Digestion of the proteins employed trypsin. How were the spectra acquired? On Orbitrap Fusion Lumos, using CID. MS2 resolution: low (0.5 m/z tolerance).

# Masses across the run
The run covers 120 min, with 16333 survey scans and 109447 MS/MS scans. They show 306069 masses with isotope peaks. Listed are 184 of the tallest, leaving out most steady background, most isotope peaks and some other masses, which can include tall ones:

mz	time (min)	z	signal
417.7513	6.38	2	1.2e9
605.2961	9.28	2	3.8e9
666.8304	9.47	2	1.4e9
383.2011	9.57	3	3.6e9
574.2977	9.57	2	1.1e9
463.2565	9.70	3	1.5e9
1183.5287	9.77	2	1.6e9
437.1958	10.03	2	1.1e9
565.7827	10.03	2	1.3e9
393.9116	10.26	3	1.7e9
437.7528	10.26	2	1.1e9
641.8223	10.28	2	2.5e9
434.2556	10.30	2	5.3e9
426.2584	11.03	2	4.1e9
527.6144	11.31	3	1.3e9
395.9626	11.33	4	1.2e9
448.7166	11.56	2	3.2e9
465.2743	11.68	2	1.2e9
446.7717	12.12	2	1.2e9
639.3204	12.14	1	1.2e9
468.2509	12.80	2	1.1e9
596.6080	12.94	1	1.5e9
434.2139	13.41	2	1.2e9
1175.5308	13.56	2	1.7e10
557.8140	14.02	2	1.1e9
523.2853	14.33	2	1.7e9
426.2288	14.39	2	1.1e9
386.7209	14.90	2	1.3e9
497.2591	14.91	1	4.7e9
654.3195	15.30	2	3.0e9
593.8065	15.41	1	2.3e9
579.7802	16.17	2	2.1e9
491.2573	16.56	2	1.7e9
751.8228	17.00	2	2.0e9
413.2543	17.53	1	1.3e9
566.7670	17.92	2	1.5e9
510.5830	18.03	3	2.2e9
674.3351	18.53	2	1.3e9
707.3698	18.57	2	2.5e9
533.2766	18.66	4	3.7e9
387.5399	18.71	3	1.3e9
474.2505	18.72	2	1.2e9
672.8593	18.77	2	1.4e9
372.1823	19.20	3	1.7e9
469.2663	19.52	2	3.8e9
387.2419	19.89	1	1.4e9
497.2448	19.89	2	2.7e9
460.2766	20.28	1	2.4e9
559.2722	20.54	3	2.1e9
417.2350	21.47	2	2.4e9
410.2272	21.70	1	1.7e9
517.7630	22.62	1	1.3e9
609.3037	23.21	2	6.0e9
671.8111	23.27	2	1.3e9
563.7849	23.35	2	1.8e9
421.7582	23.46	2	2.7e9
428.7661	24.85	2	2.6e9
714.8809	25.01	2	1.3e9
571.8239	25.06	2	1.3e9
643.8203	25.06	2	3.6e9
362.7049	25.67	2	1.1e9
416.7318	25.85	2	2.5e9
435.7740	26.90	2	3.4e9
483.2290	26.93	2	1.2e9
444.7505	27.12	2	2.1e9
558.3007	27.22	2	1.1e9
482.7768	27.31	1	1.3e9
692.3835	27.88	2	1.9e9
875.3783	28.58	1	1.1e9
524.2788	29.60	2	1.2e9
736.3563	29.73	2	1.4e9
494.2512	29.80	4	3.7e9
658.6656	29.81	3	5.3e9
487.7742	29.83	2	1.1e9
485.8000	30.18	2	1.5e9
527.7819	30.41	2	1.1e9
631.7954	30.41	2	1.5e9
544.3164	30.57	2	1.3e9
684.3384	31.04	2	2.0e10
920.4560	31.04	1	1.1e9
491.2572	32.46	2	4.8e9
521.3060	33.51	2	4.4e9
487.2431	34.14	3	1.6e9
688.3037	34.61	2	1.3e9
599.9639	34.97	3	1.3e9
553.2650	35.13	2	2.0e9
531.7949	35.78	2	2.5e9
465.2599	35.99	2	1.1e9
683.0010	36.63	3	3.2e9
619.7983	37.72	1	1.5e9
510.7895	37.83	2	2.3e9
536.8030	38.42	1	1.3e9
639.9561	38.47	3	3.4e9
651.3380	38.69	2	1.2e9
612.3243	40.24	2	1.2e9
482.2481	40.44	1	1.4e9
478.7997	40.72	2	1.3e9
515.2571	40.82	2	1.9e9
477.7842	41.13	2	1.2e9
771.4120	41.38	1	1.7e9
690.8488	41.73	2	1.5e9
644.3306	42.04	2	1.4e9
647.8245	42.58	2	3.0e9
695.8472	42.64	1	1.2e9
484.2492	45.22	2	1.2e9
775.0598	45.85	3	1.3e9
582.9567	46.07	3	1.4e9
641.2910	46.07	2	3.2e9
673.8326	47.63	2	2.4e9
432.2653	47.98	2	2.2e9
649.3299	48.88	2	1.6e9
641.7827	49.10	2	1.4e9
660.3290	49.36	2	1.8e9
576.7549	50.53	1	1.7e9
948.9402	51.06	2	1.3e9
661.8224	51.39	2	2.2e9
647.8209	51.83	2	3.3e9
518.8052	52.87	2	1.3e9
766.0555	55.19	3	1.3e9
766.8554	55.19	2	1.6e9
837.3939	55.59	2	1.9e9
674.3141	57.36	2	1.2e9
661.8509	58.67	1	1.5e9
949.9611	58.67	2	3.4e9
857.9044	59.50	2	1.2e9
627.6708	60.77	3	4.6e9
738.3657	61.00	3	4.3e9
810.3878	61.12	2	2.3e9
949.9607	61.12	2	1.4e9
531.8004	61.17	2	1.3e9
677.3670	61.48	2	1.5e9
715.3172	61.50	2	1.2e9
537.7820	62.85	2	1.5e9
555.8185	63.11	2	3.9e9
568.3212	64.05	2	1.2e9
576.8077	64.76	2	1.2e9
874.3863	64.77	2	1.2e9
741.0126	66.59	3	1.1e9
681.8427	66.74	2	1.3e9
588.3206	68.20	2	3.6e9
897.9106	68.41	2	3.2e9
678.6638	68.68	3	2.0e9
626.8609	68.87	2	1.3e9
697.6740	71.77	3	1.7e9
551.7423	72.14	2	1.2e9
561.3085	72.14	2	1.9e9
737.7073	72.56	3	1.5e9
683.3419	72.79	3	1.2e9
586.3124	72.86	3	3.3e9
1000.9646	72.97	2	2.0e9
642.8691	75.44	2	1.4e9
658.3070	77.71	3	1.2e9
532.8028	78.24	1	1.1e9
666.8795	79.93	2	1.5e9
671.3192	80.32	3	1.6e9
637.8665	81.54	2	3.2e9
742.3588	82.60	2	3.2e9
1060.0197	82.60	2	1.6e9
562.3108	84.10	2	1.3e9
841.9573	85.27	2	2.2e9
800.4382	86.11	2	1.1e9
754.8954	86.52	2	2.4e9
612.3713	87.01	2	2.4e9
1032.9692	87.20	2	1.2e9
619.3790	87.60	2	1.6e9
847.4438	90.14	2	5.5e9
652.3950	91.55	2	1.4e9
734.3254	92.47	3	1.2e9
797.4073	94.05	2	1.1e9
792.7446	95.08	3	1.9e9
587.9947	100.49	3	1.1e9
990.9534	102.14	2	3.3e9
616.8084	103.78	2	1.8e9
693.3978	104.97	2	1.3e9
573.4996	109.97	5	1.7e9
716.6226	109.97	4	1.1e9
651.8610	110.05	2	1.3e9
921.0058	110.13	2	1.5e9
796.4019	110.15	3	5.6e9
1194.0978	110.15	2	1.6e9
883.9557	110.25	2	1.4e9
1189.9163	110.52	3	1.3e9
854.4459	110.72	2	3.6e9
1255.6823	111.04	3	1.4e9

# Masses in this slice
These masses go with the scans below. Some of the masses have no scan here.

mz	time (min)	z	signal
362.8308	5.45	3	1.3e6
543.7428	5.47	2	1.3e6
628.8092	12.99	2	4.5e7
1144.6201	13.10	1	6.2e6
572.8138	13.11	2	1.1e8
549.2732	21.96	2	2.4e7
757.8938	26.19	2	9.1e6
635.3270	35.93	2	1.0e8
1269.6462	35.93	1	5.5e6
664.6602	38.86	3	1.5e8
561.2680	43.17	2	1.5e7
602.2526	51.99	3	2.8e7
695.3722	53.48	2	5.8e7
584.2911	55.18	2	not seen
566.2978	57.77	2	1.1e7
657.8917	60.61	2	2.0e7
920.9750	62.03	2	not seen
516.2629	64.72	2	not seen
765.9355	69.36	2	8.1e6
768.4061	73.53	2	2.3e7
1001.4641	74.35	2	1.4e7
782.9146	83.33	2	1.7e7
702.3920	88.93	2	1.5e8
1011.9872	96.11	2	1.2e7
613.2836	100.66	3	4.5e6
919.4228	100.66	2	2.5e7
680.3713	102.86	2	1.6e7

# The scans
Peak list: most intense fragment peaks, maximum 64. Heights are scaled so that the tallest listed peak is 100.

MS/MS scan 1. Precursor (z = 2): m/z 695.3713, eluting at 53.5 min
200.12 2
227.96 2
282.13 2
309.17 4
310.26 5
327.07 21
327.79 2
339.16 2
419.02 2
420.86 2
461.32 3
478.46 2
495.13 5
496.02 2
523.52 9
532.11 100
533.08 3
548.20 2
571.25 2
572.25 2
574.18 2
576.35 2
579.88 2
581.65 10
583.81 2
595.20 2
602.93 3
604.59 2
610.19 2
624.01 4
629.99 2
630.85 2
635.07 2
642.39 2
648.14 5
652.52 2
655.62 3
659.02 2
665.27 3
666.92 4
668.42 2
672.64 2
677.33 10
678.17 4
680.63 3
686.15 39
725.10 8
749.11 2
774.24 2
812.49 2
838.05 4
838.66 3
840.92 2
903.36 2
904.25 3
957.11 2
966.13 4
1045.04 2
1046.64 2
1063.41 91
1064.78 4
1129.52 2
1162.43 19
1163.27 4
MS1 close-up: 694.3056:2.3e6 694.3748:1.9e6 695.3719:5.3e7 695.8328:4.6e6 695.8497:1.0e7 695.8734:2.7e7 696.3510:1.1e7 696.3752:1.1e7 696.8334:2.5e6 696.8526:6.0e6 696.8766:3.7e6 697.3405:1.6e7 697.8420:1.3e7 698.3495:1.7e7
Fragment matches: 200.12: a2+; 227.96: b2+; 309.17: b3-H2O+; 327.07: b3+; 495.13: y4+; 496.02: y4+ isotope; 523.52: y9-H2O++ or y9-NH3++; 532.11: y9++; 581.65: y10++; 624.01: y5+; 648.14: b6-NH3+; 665.27: b6+; 686.15: precursor-H2O++; 725.10: y6+; 1063.41: y9+; 1129.52: b10+; 1162.43: y10+; 1163.27: y10+ isotope
Best candidate: QVVPQLTESFNK
Match probability: 99%
Not ruled out: -

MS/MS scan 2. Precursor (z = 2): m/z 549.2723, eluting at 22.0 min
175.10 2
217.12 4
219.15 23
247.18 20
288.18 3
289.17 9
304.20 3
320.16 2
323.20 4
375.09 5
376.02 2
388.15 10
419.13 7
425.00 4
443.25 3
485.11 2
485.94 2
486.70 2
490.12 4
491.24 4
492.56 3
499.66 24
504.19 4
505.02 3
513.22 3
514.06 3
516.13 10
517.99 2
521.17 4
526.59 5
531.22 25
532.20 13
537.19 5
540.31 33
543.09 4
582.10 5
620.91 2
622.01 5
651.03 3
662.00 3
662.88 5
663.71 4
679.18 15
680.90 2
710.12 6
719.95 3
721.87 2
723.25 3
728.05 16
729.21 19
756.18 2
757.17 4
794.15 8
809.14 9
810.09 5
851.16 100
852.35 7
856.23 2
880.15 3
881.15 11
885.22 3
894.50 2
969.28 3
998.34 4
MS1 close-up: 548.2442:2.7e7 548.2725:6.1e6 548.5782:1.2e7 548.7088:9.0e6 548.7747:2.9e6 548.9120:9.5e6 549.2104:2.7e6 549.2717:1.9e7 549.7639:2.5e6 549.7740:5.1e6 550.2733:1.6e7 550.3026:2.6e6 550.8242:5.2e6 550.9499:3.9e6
Fragment matches: 175.10: y1+; 219.15: a2+; 247.18: b2+; 289.17: y2+; 304.20: b3+; 388.15: y3+; 419.13: b4+; 499.66: y8++; 516.13: y4+; 540.31: precursor-H2O++; 582.10: b5+; 679.18: y5+; 710.12: b6+; 794.15: y6+; 809.14: b7+; 810.09: b7+ isotope; 851.16: y7+; 852.35: y7+ isotope; 998.34: y8+
Best candidate: VFGDYQVNR
Match probability: 99%
Not ruled out: -

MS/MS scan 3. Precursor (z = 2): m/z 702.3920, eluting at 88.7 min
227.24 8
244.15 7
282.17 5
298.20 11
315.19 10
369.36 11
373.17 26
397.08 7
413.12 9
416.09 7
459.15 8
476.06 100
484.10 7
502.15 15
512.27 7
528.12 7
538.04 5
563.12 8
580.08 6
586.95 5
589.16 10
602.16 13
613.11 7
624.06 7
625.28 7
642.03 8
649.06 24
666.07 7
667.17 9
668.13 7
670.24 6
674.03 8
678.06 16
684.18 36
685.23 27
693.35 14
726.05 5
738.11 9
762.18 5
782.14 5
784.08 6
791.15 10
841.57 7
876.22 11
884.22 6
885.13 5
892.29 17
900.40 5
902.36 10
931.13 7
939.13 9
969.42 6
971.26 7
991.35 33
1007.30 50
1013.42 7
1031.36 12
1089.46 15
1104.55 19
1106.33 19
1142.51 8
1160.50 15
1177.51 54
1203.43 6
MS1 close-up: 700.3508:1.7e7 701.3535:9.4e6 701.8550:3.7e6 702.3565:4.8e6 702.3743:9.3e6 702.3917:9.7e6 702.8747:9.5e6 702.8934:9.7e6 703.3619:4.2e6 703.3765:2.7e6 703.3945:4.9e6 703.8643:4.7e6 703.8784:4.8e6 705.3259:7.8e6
Fragment matches: 227.24: b2+; 244.15: y2+; 298.20: b3+; 315.19: y3+; 397.08: b4+; 416.09: y4+; 484.10: a5+; 512.27: b5+; 563.12: y5+; 589.16: y11++; 613.11: b6+; 678.06: y6+; 693.35: precursor-H2O++; 791.15: y7+; 892.29: y8+; 1007.30: y9+; 1089.46: b10+; 1106.33: y10+; 1142.51: b11-H2O+; 1160.50: b11+; 1177.51: y11+
Best candidate: LIAVDTLDFTAPK
Match probability: 99%
Not ruled out: -

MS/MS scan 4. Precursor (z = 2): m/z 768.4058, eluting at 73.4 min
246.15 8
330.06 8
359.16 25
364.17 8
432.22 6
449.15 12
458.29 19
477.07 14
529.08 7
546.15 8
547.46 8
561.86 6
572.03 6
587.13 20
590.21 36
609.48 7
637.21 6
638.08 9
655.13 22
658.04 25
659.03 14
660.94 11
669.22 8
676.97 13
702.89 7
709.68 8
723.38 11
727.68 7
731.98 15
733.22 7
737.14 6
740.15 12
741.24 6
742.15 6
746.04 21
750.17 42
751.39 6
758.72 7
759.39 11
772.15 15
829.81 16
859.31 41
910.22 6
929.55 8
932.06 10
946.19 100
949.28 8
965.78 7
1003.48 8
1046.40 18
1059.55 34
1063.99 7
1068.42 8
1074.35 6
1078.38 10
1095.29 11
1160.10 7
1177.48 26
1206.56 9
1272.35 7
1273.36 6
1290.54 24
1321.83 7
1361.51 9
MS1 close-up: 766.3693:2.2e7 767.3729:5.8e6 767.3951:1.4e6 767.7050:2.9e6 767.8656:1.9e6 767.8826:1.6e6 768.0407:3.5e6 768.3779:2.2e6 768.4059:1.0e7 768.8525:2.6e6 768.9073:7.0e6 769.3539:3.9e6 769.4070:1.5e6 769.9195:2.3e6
Fragment matches: 246.15: y2+; 330.06: b3+; 359.16: y3+; 449.15: a4+; 458.29: y4+; 477.07: b4+; 572.03: b5-H2O+; 587.13: y5+; 590.21: b5+; 658.04: y6+; 659.03: y6+ isotope; 676.97: b6+; 759.39: precursor-H2O++; 772.15: y7+; 859.31: y8+; 946.19: y9+; 949.28: b9+; 1059.55: y10+; 1078.38: b10+; 1177.48: b11+; 1206.56: y11+; 1290.54: b12+; 1361.51: b13+
Best candidate: ITDFLSSNAEVIAR
Match probability: 99%
Not ruled out: -

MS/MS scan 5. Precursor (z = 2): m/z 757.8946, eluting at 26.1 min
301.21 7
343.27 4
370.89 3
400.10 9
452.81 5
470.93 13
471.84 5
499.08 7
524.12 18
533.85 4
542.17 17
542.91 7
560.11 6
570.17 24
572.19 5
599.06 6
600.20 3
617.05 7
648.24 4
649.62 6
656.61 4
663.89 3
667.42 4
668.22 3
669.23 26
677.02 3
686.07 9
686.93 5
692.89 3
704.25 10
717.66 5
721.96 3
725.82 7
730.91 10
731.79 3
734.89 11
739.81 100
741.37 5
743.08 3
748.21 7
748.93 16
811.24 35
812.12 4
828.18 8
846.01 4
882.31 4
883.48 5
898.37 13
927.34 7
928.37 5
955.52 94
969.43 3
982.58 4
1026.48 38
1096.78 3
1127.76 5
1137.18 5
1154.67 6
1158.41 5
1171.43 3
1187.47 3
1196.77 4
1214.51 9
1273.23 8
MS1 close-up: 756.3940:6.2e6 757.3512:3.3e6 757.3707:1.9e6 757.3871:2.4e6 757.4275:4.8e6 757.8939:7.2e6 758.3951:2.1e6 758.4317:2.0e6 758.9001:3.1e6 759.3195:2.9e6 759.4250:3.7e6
Fragment matches: 301.21: y3+; 400.10: y4+; 470.93: b5-H2O+; 471.84: b5-H2O+ isotope; 499.08: y5+; 542.17: b6-H2O+; 542.91: b6-NH3+; 560.11: b6+; 570.17: y6+; 599.06: b7-H2O+; 617.05: b7+; 669.23: y7+; 686.07: b8-H2O+; 686.93: b8-H2O+ isotope; 704.25: b8+; 748.93: precursor-H2O++; 811.24: y9+; 812.12: y9+ isotope; 828.18: b10-H2O+; 898.37: y10+; 927.34: b11-H2O+; 955.52: y11+; 1026.48: y12+; 1214.51: b14+
Best candidate: ESGNTAGSAAVAVVGPK
Match probability: 99%
Not ruled out: -

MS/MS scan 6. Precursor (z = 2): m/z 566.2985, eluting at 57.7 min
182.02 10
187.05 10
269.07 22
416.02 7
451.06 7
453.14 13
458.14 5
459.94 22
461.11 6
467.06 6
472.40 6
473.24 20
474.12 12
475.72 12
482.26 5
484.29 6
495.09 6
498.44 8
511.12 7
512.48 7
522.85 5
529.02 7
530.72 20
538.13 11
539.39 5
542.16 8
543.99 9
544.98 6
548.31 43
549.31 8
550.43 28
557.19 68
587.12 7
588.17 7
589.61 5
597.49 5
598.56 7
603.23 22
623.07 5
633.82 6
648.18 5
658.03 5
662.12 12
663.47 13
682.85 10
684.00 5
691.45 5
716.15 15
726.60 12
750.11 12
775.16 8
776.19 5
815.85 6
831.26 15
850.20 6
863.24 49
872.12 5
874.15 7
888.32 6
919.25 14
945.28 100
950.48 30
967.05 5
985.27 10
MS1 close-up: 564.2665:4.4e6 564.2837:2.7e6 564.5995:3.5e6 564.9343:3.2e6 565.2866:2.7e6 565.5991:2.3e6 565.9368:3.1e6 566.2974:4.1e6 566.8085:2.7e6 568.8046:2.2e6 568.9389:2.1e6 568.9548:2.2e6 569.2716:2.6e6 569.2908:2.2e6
Fragment matches: 187.05: b2+; 416.02: b4+; 473.24: y8++; 511.12: b5-H2O+; 529.02: b5+; 557.19: precursor-H2O++; 603.23: y5+; 658.03: b6+; 716.15: y6+; 831.26: y7+; 872.12: b8+; 945.28: y8+; 985.27: b9+
Best candidate: SVNDLEDVLK
Match probability: 99%
Not ruled out: -

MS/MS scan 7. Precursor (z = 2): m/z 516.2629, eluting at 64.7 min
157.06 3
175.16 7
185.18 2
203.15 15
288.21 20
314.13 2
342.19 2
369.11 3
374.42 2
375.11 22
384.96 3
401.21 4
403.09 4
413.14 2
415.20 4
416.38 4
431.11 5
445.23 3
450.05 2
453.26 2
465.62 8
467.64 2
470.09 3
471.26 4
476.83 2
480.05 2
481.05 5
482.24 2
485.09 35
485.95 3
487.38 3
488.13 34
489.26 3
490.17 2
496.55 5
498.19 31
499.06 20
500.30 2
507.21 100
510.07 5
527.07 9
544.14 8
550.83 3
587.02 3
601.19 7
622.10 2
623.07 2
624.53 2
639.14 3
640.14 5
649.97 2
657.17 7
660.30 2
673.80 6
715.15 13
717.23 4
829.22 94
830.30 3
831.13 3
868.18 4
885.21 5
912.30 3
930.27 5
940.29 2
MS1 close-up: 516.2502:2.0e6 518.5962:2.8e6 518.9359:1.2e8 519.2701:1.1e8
Fragment matches: 203.15: b2+; 375.11: y2+; 413.14: b4-H2O+; 431.11: b4+; 465.62: y7++; 470.09: y3-H2O+; 488.13: y3+; 489.26: y3+ isotope; 507.21: precursor-H2O++; 527.07: b5-NH3+; 544.14: b5+; 601.19: y4+; 639.14: b6-H2O+; 640.14: b6-NH3+; 657.17: b6+; 715.15: y5+; 829.22: y6+; 830.30: y6+ isotope; 868.18: b7-NH3+; 885.21: b7+; 912.30: y7-H2O+; 930.27: y7+
Best candidate: TTNNILC[+125.0477]K
Match probability: 99%
Not ruled out: -

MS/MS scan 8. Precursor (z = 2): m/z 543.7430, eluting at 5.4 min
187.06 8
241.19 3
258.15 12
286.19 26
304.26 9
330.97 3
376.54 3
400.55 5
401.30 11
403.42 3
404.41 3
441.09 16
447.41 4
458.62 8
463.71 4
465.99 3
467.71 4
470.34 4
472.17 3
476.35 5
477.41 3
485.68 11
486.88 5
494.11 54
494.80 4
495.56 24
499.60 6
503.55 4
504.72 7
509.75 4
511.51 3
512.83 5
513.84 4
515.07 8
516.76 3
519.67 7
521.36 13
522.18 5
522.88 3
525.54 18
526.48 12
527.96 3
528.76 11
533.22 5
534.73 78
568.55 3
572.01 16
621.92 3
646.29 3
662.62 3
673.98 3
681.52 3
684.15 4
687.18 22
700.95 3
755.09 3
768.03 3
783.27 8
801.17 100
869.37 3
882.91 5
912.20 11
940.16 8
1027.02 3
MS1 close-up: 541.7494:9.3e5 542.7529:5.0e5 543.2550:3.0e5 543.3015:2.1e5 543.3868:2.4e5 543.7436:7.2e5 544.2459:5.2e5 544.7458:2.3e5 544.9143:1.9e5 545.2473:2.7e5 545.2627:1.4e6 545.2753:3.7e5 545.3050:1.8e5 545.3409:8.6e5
Fragment matches: 258.15: a2+; 401.30: y6++; 441.09: y3+; 494.11: y7++; 515.07: b4+; 534.73: precursor-H2O++; 572.01: y4+; 687.18: y5+; 801.17: y6+; 912.20: b7+
Best candidate: VWNDMHER
Match probability: 99%
Not ruled out: -

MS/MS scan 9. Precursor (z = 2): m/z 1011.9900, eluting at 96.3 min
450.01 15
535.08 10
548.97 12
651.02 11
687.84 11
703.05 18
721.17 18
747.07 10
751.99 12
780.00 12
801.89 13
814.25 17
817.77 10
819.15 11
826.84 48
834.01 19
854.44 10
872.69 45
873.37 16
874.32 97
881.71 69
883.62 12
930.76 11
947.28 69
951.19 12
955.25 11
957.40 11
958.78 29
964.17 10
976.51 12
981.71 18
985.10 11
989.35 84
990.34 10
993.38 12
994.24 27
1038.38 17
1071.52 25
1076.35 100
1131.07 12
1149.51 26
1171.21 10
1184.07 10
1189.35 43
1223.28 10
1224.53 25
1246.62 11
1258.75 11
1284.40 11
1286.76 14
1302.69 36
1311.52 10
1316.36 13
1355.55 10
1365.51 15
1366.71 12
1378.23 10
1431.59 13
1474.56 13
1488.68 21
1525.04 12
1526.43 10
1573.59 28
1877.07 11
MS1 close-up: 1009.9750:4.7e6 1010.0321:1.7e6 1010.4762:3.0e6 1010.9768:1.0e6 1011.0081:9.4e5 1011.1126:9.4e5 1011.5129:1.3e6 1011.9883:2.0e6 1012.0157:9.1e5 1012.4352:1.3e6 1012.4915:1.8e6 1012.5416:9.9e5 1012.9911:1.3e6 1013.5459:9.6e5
Fragment matches: 450.01: y4+; 535.08: b4+; 548.97: y5+; 703.05: b6-H2O+; 721.17: b6+; 834.01: b7+; 874.32: y8+; 947.28: b8+; 989.35: y9+; 990.34: y9+ isotope; 1076.35: y10+; 1149.51: b10+; 1189.35: y11+; 1246.62: b11+; 1302.69: y12+; 1431.59: y13+; 1474.56: b13+; 1488.68: y14+; 1573.59: b14+
Best candidate: YEELGELLSDPEVVSDTK
Match probability: 99%
Not ruled out: -

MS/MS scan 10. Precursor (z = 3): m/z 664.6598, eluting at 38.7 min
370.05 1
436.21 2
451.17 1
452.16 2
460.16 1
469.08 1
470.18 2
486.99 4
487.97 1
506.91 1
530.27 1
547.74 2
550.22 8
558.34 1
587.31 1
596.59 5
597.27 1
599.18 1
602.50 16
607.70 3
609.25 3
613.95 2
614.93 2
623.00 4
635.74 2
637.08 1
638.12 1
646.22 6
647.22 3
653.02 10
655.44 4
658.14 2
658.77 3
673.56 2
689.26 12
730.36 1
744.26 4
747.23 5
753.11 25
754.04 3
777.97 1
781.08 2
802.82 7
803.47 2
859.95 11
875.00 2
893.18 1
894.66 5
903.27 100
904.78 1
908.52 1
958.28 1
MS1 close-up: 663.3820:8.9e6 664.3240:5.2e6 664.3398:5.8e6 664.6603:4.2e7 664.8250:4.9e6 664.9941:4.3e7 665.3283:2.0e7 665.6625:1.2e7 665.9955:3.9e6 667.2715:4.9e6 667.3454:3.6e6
Fragment matches: 486.99: b5+; 487.97: b5+ isotope; 602.50: y17+++; 607.70: y12++; 646.22: y6+; 647.22: y6+ isotope; 689.26: y13++; 747.23: y7+; 753.11: y14++; 802.82: y15++; 859.95: y16++; 903.27: y17++
Best candidate: SVSNVQYDSHGATADISLK
Match probability: 99%
Not ruled out: -

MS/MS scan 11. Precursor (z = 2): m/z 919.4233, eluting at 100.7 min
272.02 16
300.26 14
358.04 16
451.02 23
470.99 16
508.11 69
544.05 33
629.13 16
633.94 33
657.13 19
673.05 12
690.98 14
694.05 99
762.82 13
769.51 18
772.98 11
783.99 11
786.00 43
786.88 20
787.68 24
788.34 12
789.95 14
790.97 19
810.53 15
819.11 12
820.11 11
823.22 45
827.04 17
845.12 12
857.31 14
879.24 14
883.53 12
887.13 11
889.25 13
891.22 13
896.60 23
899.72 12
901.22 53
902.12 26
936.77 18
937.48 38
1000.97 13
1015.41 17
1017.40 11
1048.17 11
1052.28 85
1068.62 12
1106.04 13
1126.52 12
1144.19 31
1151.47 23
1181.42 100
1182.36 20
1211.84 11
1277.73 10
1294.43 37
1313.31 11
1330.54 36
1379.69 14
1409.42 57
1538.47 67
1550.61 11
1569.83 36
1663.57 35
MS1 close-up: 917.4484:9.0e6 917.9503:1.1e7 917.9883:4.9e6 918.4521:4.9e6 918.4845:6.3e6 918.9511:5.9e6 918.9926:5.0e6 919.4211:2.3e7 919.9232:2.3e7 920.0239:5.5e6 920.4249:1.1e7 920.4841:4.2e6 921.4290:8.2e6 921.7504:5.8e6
Fragment matches: 272.02: a2+; 451.02: y3+; 508.11: y4+; 544.05: b4+; 629.13: a5+; 657.13: b5+; 694.05: y5+; 786.00: b6+; 786.88: b6+ isotope; 823.22: y6+; 901.22: b7+; 902.12: b7+ isotope; 937.48: y7+; 1052.28: y8+; 1144.19: b9+; 1181.42: y9+; 1182.36: y9+ isotope; 1294.43: y10+; 1313.31: b10-NH3+; 1330.54: b10+; 1409.42: y11+; 1538.47: y12+; 1663.57: b13+
Best candidate: WIEDLEDNEWGYIR
Match probability: 99%
Not ruled out: -

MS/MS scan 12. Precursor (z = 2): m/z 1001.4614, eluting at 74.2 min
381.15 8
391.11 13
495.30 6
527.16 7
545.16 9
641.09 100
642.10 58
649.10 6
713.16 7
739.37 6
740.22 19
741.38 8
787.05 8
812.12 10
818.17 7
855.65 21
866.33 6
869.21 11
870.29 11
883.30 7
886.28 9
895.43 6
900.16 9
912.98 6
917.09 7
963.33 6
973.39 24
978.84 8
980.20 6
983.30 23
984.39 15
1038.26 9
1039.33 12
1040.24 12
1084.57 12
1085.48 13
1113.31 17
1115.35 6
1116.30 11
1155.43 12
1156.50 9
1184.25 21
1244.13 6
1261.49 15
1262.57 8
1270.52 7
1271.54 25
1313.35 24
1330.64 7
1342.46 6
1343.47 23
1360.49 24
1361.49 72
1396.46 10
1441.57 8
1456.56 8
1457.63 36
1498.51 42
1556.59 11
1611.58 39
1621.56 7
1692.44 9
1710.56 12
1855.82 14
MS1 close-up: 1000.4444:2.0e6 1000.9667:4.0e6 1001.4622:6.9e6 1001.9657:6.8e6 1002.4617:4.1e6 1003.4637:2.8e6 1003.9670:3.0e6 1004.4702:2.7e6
Fragment matches: 381.15: y3+; 545.16: b6+; 713.16: b7-H2O+; 740.22: y6+; 741.38: y6+ isotope; 1085.48: y9+; 1115.35: b11-H2O+; 1156.50: y10+; 1271.54: y11+; 1343.47: b13-H2O+; 1361.49: b13+; 1441.57: b14-NH3+; 1457.63: y12+; 1556.59: y13+; 1621.56: b15+; 1855.82: b17+
Best candidate: SGATEVWDASQ[+0.9840]EVPYAYK
Match probability: 90%
Not ruled out: -

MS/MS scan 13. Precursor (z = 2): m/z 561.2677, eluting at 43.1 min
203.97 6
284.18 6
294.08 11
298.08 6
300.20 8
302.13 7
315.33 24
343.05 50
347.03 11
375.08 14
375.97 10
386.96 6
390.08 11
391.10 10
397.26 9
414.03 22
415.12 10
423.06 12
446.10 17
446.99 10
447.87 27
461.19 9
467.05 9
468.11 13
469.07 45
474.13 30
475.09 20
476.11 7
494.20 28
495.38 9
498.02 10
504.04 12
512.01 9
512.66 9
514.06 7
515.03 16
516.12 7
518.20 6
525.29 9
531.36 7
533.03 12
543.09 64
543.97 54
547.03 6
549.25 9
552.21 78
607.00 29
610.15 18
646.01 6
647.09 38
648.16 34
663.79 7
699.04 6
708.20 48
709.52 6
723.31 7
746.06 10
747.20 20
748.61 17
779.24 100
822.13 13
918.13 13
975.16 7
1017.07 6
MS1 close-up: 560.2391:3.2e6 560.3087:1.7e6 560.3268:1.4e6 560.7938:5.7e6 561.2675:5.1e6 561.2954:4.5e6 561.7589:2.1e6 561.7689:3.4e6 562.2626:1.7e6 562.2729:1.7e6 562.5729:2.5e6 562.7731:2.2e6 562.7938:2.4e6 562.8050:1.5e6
Fragment matches: 294.08: y2+; 343.05: b2+; 390.08: y7++; 414.03: b3+; 423.06: y3+; 494.20: y4+; 495.38: y4+ isotope; 498.02: b4-NH3+; 504.04: y8++; 515.03: b4+; 516.12: b4+ isotope; 552.21: precursor-H2O++; 610.15: b5-H2O+; 699.04: b6+; 708.20: y6+; 779.24: y7+; 975.16: b8+
Best candidate: NC[+125.0477]ATIAEFK
Match probability: 99%
Not ruled out: -

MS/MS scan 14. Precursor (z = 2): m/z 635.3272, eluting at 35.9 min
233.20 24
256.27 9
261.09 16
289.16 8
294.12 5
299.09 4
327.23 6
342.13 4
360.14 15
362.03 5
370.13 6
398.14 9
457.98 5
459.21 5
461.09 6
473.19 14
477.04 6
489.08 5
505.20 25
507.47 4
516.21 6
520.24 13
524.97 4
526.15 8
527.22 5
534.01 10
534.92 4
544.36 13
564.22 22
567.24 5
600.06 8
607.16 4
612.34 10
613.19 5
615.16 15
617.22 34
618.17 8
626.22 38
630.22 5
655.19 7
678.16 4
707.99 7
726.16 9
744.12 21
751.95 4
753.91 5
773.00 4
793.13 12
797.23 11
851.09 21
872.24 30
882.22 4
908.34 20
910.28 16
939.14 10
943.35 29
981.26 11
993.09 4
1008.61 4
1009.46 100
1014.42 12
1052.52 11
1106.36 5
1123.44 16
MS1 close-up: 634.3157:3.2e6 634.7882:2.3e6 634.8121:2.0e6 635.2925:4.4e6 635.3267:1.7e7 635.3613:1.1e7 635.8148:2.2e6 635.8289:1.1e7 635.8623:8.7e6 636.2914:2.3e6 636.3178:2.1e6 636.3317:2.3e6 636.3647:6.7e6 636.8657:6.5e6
Fragment matches: 233.20: a2+; 261.09: b2+; 362.03: b3+; 370.13: y3-H2O+; 459.21: b4-H2O+; 477.04: b4+; 505.20: y8++; 516.21: y4+; 626.22: precursor-H2O++; 630.22: y5+; 882.22: b7+; 908.34: y7+; 1009.46: y8+; 1106.36: b9-NH3+; 1123.44: b9+
Best candidate: FITDYNQQIK
Match probability: 98%
Not ruled out: -

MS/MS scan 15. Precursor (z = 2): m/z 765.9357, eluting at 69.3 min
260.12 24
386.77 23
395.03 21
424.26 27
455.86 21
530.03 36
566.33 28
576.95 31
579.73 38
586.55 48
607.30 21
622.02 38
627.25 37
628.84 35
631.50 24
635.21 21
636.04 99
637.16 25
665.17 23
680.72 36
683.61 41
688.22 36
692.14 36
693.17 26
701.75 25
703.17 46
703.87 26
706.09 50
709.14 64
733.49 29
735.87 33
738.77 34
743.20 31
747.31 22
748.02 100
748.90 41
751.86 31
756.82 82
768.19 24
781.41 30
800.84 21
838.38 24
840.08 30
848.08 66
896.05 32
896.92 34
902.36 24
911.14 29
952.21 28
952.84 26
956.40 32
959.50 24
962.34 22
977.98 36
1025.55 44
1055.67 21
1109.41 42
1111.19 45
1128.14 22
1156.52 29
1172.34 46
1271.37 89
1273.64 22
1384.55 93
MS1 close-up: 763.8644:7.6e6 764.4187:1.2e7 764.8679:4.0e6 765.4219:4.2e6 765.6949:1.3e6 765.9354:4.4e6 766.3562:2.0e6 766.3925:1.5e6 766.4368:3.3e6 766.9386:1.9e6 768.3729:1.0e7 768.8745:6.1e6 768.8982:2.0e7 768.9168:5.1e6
Fragment matches: 260.12: y2+; 607.30: a6+; 635.21: b6+; 665.17: y6-H2O+; 680.72: y12++; 692.14: b7+; 709.14: y13++; 756.82: precursor-H2O++; 848.08: b8+; 1025.55: y9+; 1172.34: y10+ or b11+; 1271.37: b12+; 1273.64: y11+; 1384.55: b13+
Best candidate: IGSTFEGRPINVLK
Match probability: 99%
Not ruled out: -

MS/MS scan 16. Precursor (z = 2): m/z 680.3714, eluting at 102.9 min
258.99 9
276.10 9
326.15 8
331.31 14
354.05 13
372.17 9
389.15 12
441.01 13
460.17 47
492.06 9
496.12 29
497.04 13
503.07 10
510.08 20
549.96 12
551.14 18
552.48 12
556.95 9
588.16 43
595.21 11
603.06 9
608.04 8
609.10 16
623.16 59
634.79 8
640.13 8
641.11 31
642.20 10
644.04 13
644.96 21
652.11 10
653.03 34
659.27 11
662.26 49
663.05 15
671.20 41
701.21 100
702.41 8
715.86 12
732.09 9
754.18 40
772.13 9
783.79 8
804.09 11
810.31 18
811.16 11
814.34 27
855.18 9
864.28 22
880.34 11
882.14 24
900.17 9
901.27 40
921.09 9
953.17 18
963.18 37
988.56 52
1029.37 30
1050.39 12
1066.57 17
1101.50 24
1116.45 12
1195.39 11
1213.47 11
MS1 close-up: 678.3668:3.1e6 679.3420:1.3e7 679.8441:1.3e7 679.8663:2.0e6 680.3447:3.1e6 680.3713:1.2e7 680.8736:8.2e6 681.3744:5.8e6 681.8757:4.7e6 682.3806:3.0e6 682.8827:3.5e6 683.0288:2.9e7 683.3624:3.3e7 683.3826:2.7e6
Fragment matches: 258.99: b2+; 276.10: y2+; 354.05: b3-H2O+; 372.17: b3+ or y3-NH3+; 389.15: y3+; 441.01: b4-H2O+; 460.17: y4+; 551.14: y10++; 588.16: y5+; 641.11: b6-H2O+; 642.20: b6-H2O+ isotope; 659.27: b6+; 671.20: precursor-H2O++; 701.21: y6+; 754.18: b7-H2O+; 772.13: b7+; 814.34: y7+; 900.17: b8+; 901.27: y8+; 988.56: y9+; 1101.50: y10+; 1195.39: b11-H2O+; 1213.47: b11+
Best candidate: EEISSILQALEK
Match probability: 99%
Not ruled out: -

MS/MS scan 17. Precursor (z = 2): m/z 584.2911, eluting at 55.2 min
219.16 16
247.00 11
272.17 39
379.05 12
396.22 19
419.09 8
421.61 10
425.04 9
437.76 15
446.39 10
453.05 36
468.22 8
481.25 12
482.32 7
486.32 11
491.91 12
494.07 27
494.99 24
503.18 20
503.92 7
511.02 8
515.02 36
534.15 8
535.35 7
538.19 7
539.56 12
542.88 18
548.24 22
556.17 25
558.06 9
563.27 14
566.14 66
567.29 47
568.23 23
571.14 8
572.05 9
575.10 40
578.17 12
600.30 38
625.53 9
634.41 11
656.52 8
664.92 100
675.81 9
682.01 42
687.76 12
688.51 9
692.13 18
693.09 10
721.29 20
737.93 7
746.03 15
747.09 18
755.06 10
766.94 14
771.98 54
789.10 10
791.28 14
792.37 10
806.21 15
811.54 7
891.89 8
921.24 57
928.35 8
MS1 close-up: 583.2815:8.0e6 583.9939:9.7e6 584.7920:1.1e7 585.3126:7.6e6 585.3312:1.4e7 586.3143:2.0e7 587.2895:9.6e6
Fragment matches: 219.16: a2+; 247.00: b2+; 379.05: y3+; 419.09: b4+; 511.02: y10++; 534.15: b5+; 563.27: y5+; 575.10: precursor-H2O++; 634.41: y6+; 921.24: y9+
Best candidate: FVDGDAALGFR
Match probability: 55%
Not ruled out: -

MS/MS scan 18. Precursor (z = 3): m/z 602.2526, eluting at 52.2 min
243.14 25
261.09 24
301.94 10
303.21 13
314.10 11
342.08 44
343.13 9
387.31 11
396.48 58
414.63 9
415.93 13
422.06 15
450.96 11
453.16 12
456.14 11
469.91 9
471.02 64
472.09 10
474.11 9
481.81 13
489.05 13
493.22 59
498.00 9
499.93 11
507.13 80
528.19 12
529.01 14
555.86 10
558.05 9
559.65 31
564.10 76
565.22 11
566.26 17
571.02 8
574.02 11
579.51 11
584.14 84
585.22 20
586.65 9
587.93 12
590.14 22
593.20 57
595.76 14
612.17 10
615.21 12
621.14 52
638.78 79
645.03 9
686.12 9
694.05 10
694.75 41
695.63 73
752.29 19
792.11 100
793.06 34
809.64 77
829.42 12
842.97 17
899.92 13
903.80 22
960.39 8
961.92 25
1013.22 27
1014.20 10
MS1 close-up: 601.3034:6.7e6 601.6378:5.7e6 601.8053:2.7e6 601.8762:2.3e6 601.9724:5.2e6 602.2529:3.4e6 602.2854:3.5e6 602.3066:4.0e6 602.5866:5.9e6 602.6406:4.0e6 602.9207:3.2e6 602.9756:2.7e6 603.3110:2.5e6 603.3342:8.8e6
Fragment matches: 396.48: y6++; 422.06: b7++; 453.16: y7++; 481.81: y8++; 489.05: y4-H2O+; 498.00: b5-H2O+ or b9-H2O++; 507.13: y4+ or b9++; 564.10: y5+; 565.22: y5+ isotope; 595.76: y9++; 615.21: b6+; 621.14: b10++; 645.03: y10++; 792.11: y6+; 793.06: y6+ isotope; 1013.22: b9+; 1014.20: b9+ isotope
Best candidate: SYHGAVC[+125.0477]GLC[+125.0477]GNMDK
Match probability: 99%
Not ruled out: -

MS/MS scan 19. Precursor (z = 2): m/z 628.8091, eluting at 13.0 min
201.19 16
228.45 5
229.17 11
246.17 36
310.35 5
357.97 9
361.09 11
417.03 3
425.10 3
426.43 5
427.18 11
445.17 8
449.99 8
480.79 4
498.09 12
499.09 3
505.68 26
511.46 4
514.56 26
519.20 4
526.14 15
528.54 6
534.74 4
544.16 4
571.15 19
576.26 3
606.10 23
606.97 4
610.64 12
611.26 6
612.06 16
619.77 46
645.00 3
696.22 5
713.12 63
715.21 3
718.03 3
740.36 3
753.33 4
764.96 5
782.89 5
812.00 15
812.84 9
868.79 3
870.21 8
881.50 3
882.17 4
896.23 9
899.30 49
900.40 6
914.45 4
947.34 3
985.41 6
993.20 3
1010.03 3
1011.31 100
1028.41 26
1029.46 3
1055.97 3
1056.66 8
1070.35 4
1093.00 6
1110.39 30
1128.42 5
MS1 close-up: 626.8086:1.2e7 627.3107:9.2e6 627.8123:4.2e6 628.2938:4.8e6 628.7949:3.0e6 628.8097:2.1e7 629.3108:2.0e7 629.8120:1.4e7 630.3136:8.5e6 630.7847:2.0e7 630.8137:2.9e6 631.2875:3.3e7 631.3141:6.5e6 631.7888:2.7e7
Fragment matches: 201.19: a2+; 229.17: b2+ or y2-NH3+; 246.17: y2+; 357.97: b3+; 361.09: y3+; 417.03: a4+; 427.18: b4-H2O+; 445.17: b4+; 498.09: y4+; 499.09: y4+ isotope; 505.68: y9-H2O++; 514.56: y9++; 526.14: b5-H2O+; 544.16: b5+; 571.15: y10++; 612.06: y5+; 619.77: precursor-H2O++; 645.00: b6+; 696.22: y6-NH3+; 713.12: y6+; 896.23: b8+; 899.30: y8+; 900.40: y8+ isotope; 993.20: b9-H2O+; 1011.31: b9+; 1028.41: y9+; 1029.46: y9+ isotope; 1110.39: b10+
Best candidate: DIESVTNHDVK
Match probability: 99%
Not ruled out: -

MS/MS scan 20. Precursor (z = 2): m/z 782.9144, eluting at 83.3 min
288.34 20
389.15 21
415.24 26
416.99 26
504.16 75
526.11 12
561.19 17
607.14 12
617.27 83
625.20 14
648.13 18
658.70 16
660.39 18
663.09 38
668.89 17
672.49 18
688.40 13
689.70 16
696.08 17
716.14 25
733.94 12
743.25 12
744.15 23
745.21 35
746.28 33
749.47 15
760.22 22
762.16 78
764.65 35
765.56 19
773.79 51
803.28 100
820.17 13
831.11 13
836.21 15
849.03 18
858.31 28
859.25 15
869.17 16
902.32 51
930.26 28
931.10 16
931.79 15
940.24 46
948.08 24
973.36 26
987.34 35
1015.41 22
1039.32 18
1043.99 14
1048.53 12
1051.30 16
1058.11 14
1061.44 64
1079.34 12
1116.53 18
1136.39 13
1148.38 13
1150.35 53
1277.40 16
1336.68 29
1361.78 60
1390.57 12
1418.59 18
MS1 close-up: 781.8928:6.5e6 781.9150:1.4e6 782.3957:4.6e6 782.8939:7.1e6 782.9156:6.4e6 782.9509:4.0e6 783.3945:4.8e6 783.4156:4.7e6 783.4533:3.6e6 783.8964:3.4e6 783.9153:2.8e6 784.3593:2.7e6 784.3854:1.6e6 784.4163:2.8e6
Fragment matches: 389.15: y4+; 504.16: y5+; 617.27: y6+; 663.09: b6+; 716.14: y7+; 744.15: b7-H2O+; 762.16: b7+; 773.79: precursor-H2O++; 803.28: y8+; 902.32: y9+; 930.26: b9-H2O+; 931.10: b9-H2O+ isotope; 1015.41: y10+; 1061.44: b10+; 1116.53: y11+; 1361.78: b13+; 1418.59: b14+
Best candidate: VADYTLVSVLDGQGK
Match probability: 99%
Not ruled out: -

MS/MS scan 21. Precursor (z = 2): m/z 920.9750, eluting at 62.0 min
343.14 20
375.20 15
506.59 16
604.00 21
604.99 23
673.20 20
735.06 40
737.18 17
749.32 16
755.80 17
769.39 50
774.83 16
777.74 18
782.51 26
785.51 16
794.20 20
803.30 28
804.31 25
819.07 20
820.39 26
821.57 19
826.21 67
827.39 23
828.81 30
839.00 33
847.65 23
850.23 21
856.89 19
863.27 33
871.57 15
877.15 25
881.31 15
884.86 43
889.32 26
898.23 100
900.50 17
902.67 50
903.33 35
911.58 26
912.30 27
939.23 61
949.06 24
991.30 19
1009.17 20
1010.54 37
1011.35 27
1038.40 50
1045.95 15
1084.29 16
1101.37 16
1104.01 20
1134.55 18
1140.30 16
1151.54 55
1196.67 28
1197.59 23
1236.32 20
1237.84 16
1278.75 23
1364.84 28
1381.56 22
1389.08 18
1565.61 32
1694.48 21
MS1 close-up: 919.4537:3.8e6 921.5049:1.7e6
Fragment matches: 673.20: b6-NH3+; 769.39: y6+; 803.30: b7+; 826.21: y7+; 827.39: y7+ isotope; 828.81: y14++; 939.23: y8+; 1038.40: y9+; 1134.55: y10-NH3+; 1151.54: y10+; 1364.84: y12+; 1565.61: b14+
Best candidate: SPYENVIVLGHIQDEK
Match probability: 99%
Not ruled out: -

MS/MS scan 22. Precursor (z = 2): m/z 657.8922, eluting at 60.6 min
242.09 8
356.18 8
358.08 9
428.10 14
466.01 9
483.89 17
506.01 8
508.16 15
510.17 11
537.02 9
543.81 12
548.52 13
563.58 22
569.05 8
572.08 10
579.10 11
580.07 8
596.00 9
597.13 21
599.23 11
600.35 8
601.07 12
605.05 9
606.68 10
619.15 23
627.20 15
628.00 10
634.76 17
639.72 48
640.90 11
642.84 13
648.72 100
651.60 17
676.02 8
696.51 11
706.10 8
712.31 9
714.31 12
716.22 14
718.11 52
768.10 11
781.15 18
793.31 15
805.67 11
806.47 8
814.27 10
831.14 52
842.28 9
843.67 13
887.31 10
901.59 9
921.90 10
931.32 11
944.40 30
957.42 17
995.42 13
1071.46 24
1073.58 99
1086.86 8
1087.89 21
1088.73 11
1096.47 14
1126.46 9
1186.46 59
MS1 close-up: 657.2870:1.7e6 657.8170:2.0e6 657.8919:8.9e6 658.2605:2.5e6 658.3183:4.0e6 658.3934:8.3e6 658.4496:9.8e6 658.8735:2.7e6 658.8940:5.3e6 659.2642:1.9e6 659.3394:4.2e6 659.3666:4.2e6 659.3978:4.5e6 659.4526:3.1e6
Fragment matches: 242.09: b2+; 358.08: y3+; 466.01: b4-H2O+; 597.13: b5+; 619.15: y5+; 648.72: precursor-H2O++; 718.11: y6+; 793.31: b7-NH3+; 814.27: y7-NH3+; 831.14: y7+; 944.40: y8+; 957.42: b8+; 1071.46: b9+; 1073.58: y9+; 1186.46: y10+
Best candidate: KIEILVNFNPK
Match probability: 99%
Not ruled out: -

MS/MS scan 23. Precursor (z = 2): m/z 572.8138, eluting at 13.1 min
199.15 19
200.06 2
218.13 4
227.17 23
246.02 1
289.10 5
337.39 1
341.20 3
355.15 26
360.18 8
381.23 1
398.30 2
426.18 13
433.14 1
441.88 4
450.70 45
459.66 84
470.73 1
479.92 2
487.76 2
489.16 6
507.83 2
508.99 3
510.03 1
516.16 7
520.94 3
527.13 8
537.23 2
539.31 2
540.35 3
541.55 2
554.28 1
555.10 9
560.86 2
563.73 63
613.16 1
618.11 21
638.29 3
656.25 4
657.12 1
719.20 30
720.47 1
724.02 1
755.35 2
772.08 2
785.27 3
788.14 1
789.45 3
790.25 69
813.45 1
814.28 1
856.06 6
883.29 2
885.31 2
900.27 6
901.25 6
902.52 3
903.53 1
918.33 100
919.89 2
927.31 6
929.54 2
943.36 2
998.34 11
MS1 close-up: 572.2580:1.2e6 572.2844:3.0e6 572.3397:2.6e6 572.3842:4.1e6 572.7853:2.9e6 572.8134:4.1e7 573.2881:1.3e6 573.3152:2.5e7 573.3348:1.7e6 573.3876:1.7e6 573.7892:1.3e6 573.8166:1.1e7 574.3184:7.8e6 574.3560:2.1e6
Fragment matches: 199.15: a2+; 218.13: y2+; 227.17: b2+; 289.10: y3+; 355.15: b3+; 360.18: y4+; 398.30: a4+; 426.18: b4+; 450.70: y9-H2O++; 459.66: y9++; 489.16: y5+; 516.16: y10++; 527.13: b5+; 563.73: precursor-H2O++; 618.11: y6+; 638.29: b6-H2O+; 656.25: b6+; 657.12: b6+ isotope; 719.20: y7+; 785.27: b7+; 790.25: y8+; 900.27: y9-H2O+; 918.33: y9+; 927.31: b9+; 998.34: b10+
Best candidate: LIQATEEAAAK
Match probability: 99%
Not ruled out: -

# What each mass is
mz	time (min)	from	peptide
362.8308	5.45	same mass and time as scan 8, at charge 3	VWNDMHER
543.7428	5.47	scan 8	VWNDMHER
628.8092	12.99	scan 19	DIESVTNHDVK
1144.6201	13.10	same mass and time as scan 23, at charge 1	LIQATEEAAAK
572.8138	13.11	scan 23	LIQATEEAAAK
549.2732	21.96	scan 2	VFGDYQVNR
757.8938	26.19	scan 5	ESGNTAGSAAVAVVGPK
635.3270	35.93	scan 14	FITDYNQQIK
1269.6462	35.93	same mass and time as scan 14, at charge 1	FITDYNQQIK
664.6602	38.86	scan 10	SVSNVQYDSHGATADISLK
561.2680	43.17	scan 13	NC[+125.0477]ATIAEFK
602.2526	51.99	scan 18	SYHGAVC[+125.0477]GLC[+125.0477]GNMDK
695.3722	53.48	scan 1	QVVPQLTESFNK
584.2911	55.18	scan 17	FVDGDAALGFR (uncertain)
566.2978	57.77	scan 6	SVNDLEDVLK
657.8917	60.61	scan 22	KIEILVNFNPK
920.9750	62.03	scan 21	SPYENVIVLGHIQDEK
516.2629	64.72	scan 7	TTNNILC[+125.0477]K
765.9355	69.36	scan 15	IGSTFEGRPINVLK
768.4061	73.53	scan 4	ITDFLSSNAEVIAR
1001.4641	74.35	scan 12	SGATEVWDASQ[+0.9840]EVPYAYK
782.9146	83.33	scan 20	VADYTLVSVLDGQGK
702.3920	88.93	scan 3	LIAVDTLDFTAPK
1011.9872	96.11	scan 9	YEELGELLSDPEVVSDTK
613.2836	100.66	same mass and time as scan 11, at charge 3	WIEDLEDNEWGYIR
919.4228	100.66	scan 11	WIEDLEDNEWGYIR
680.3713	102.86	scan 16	EEISSILQALEK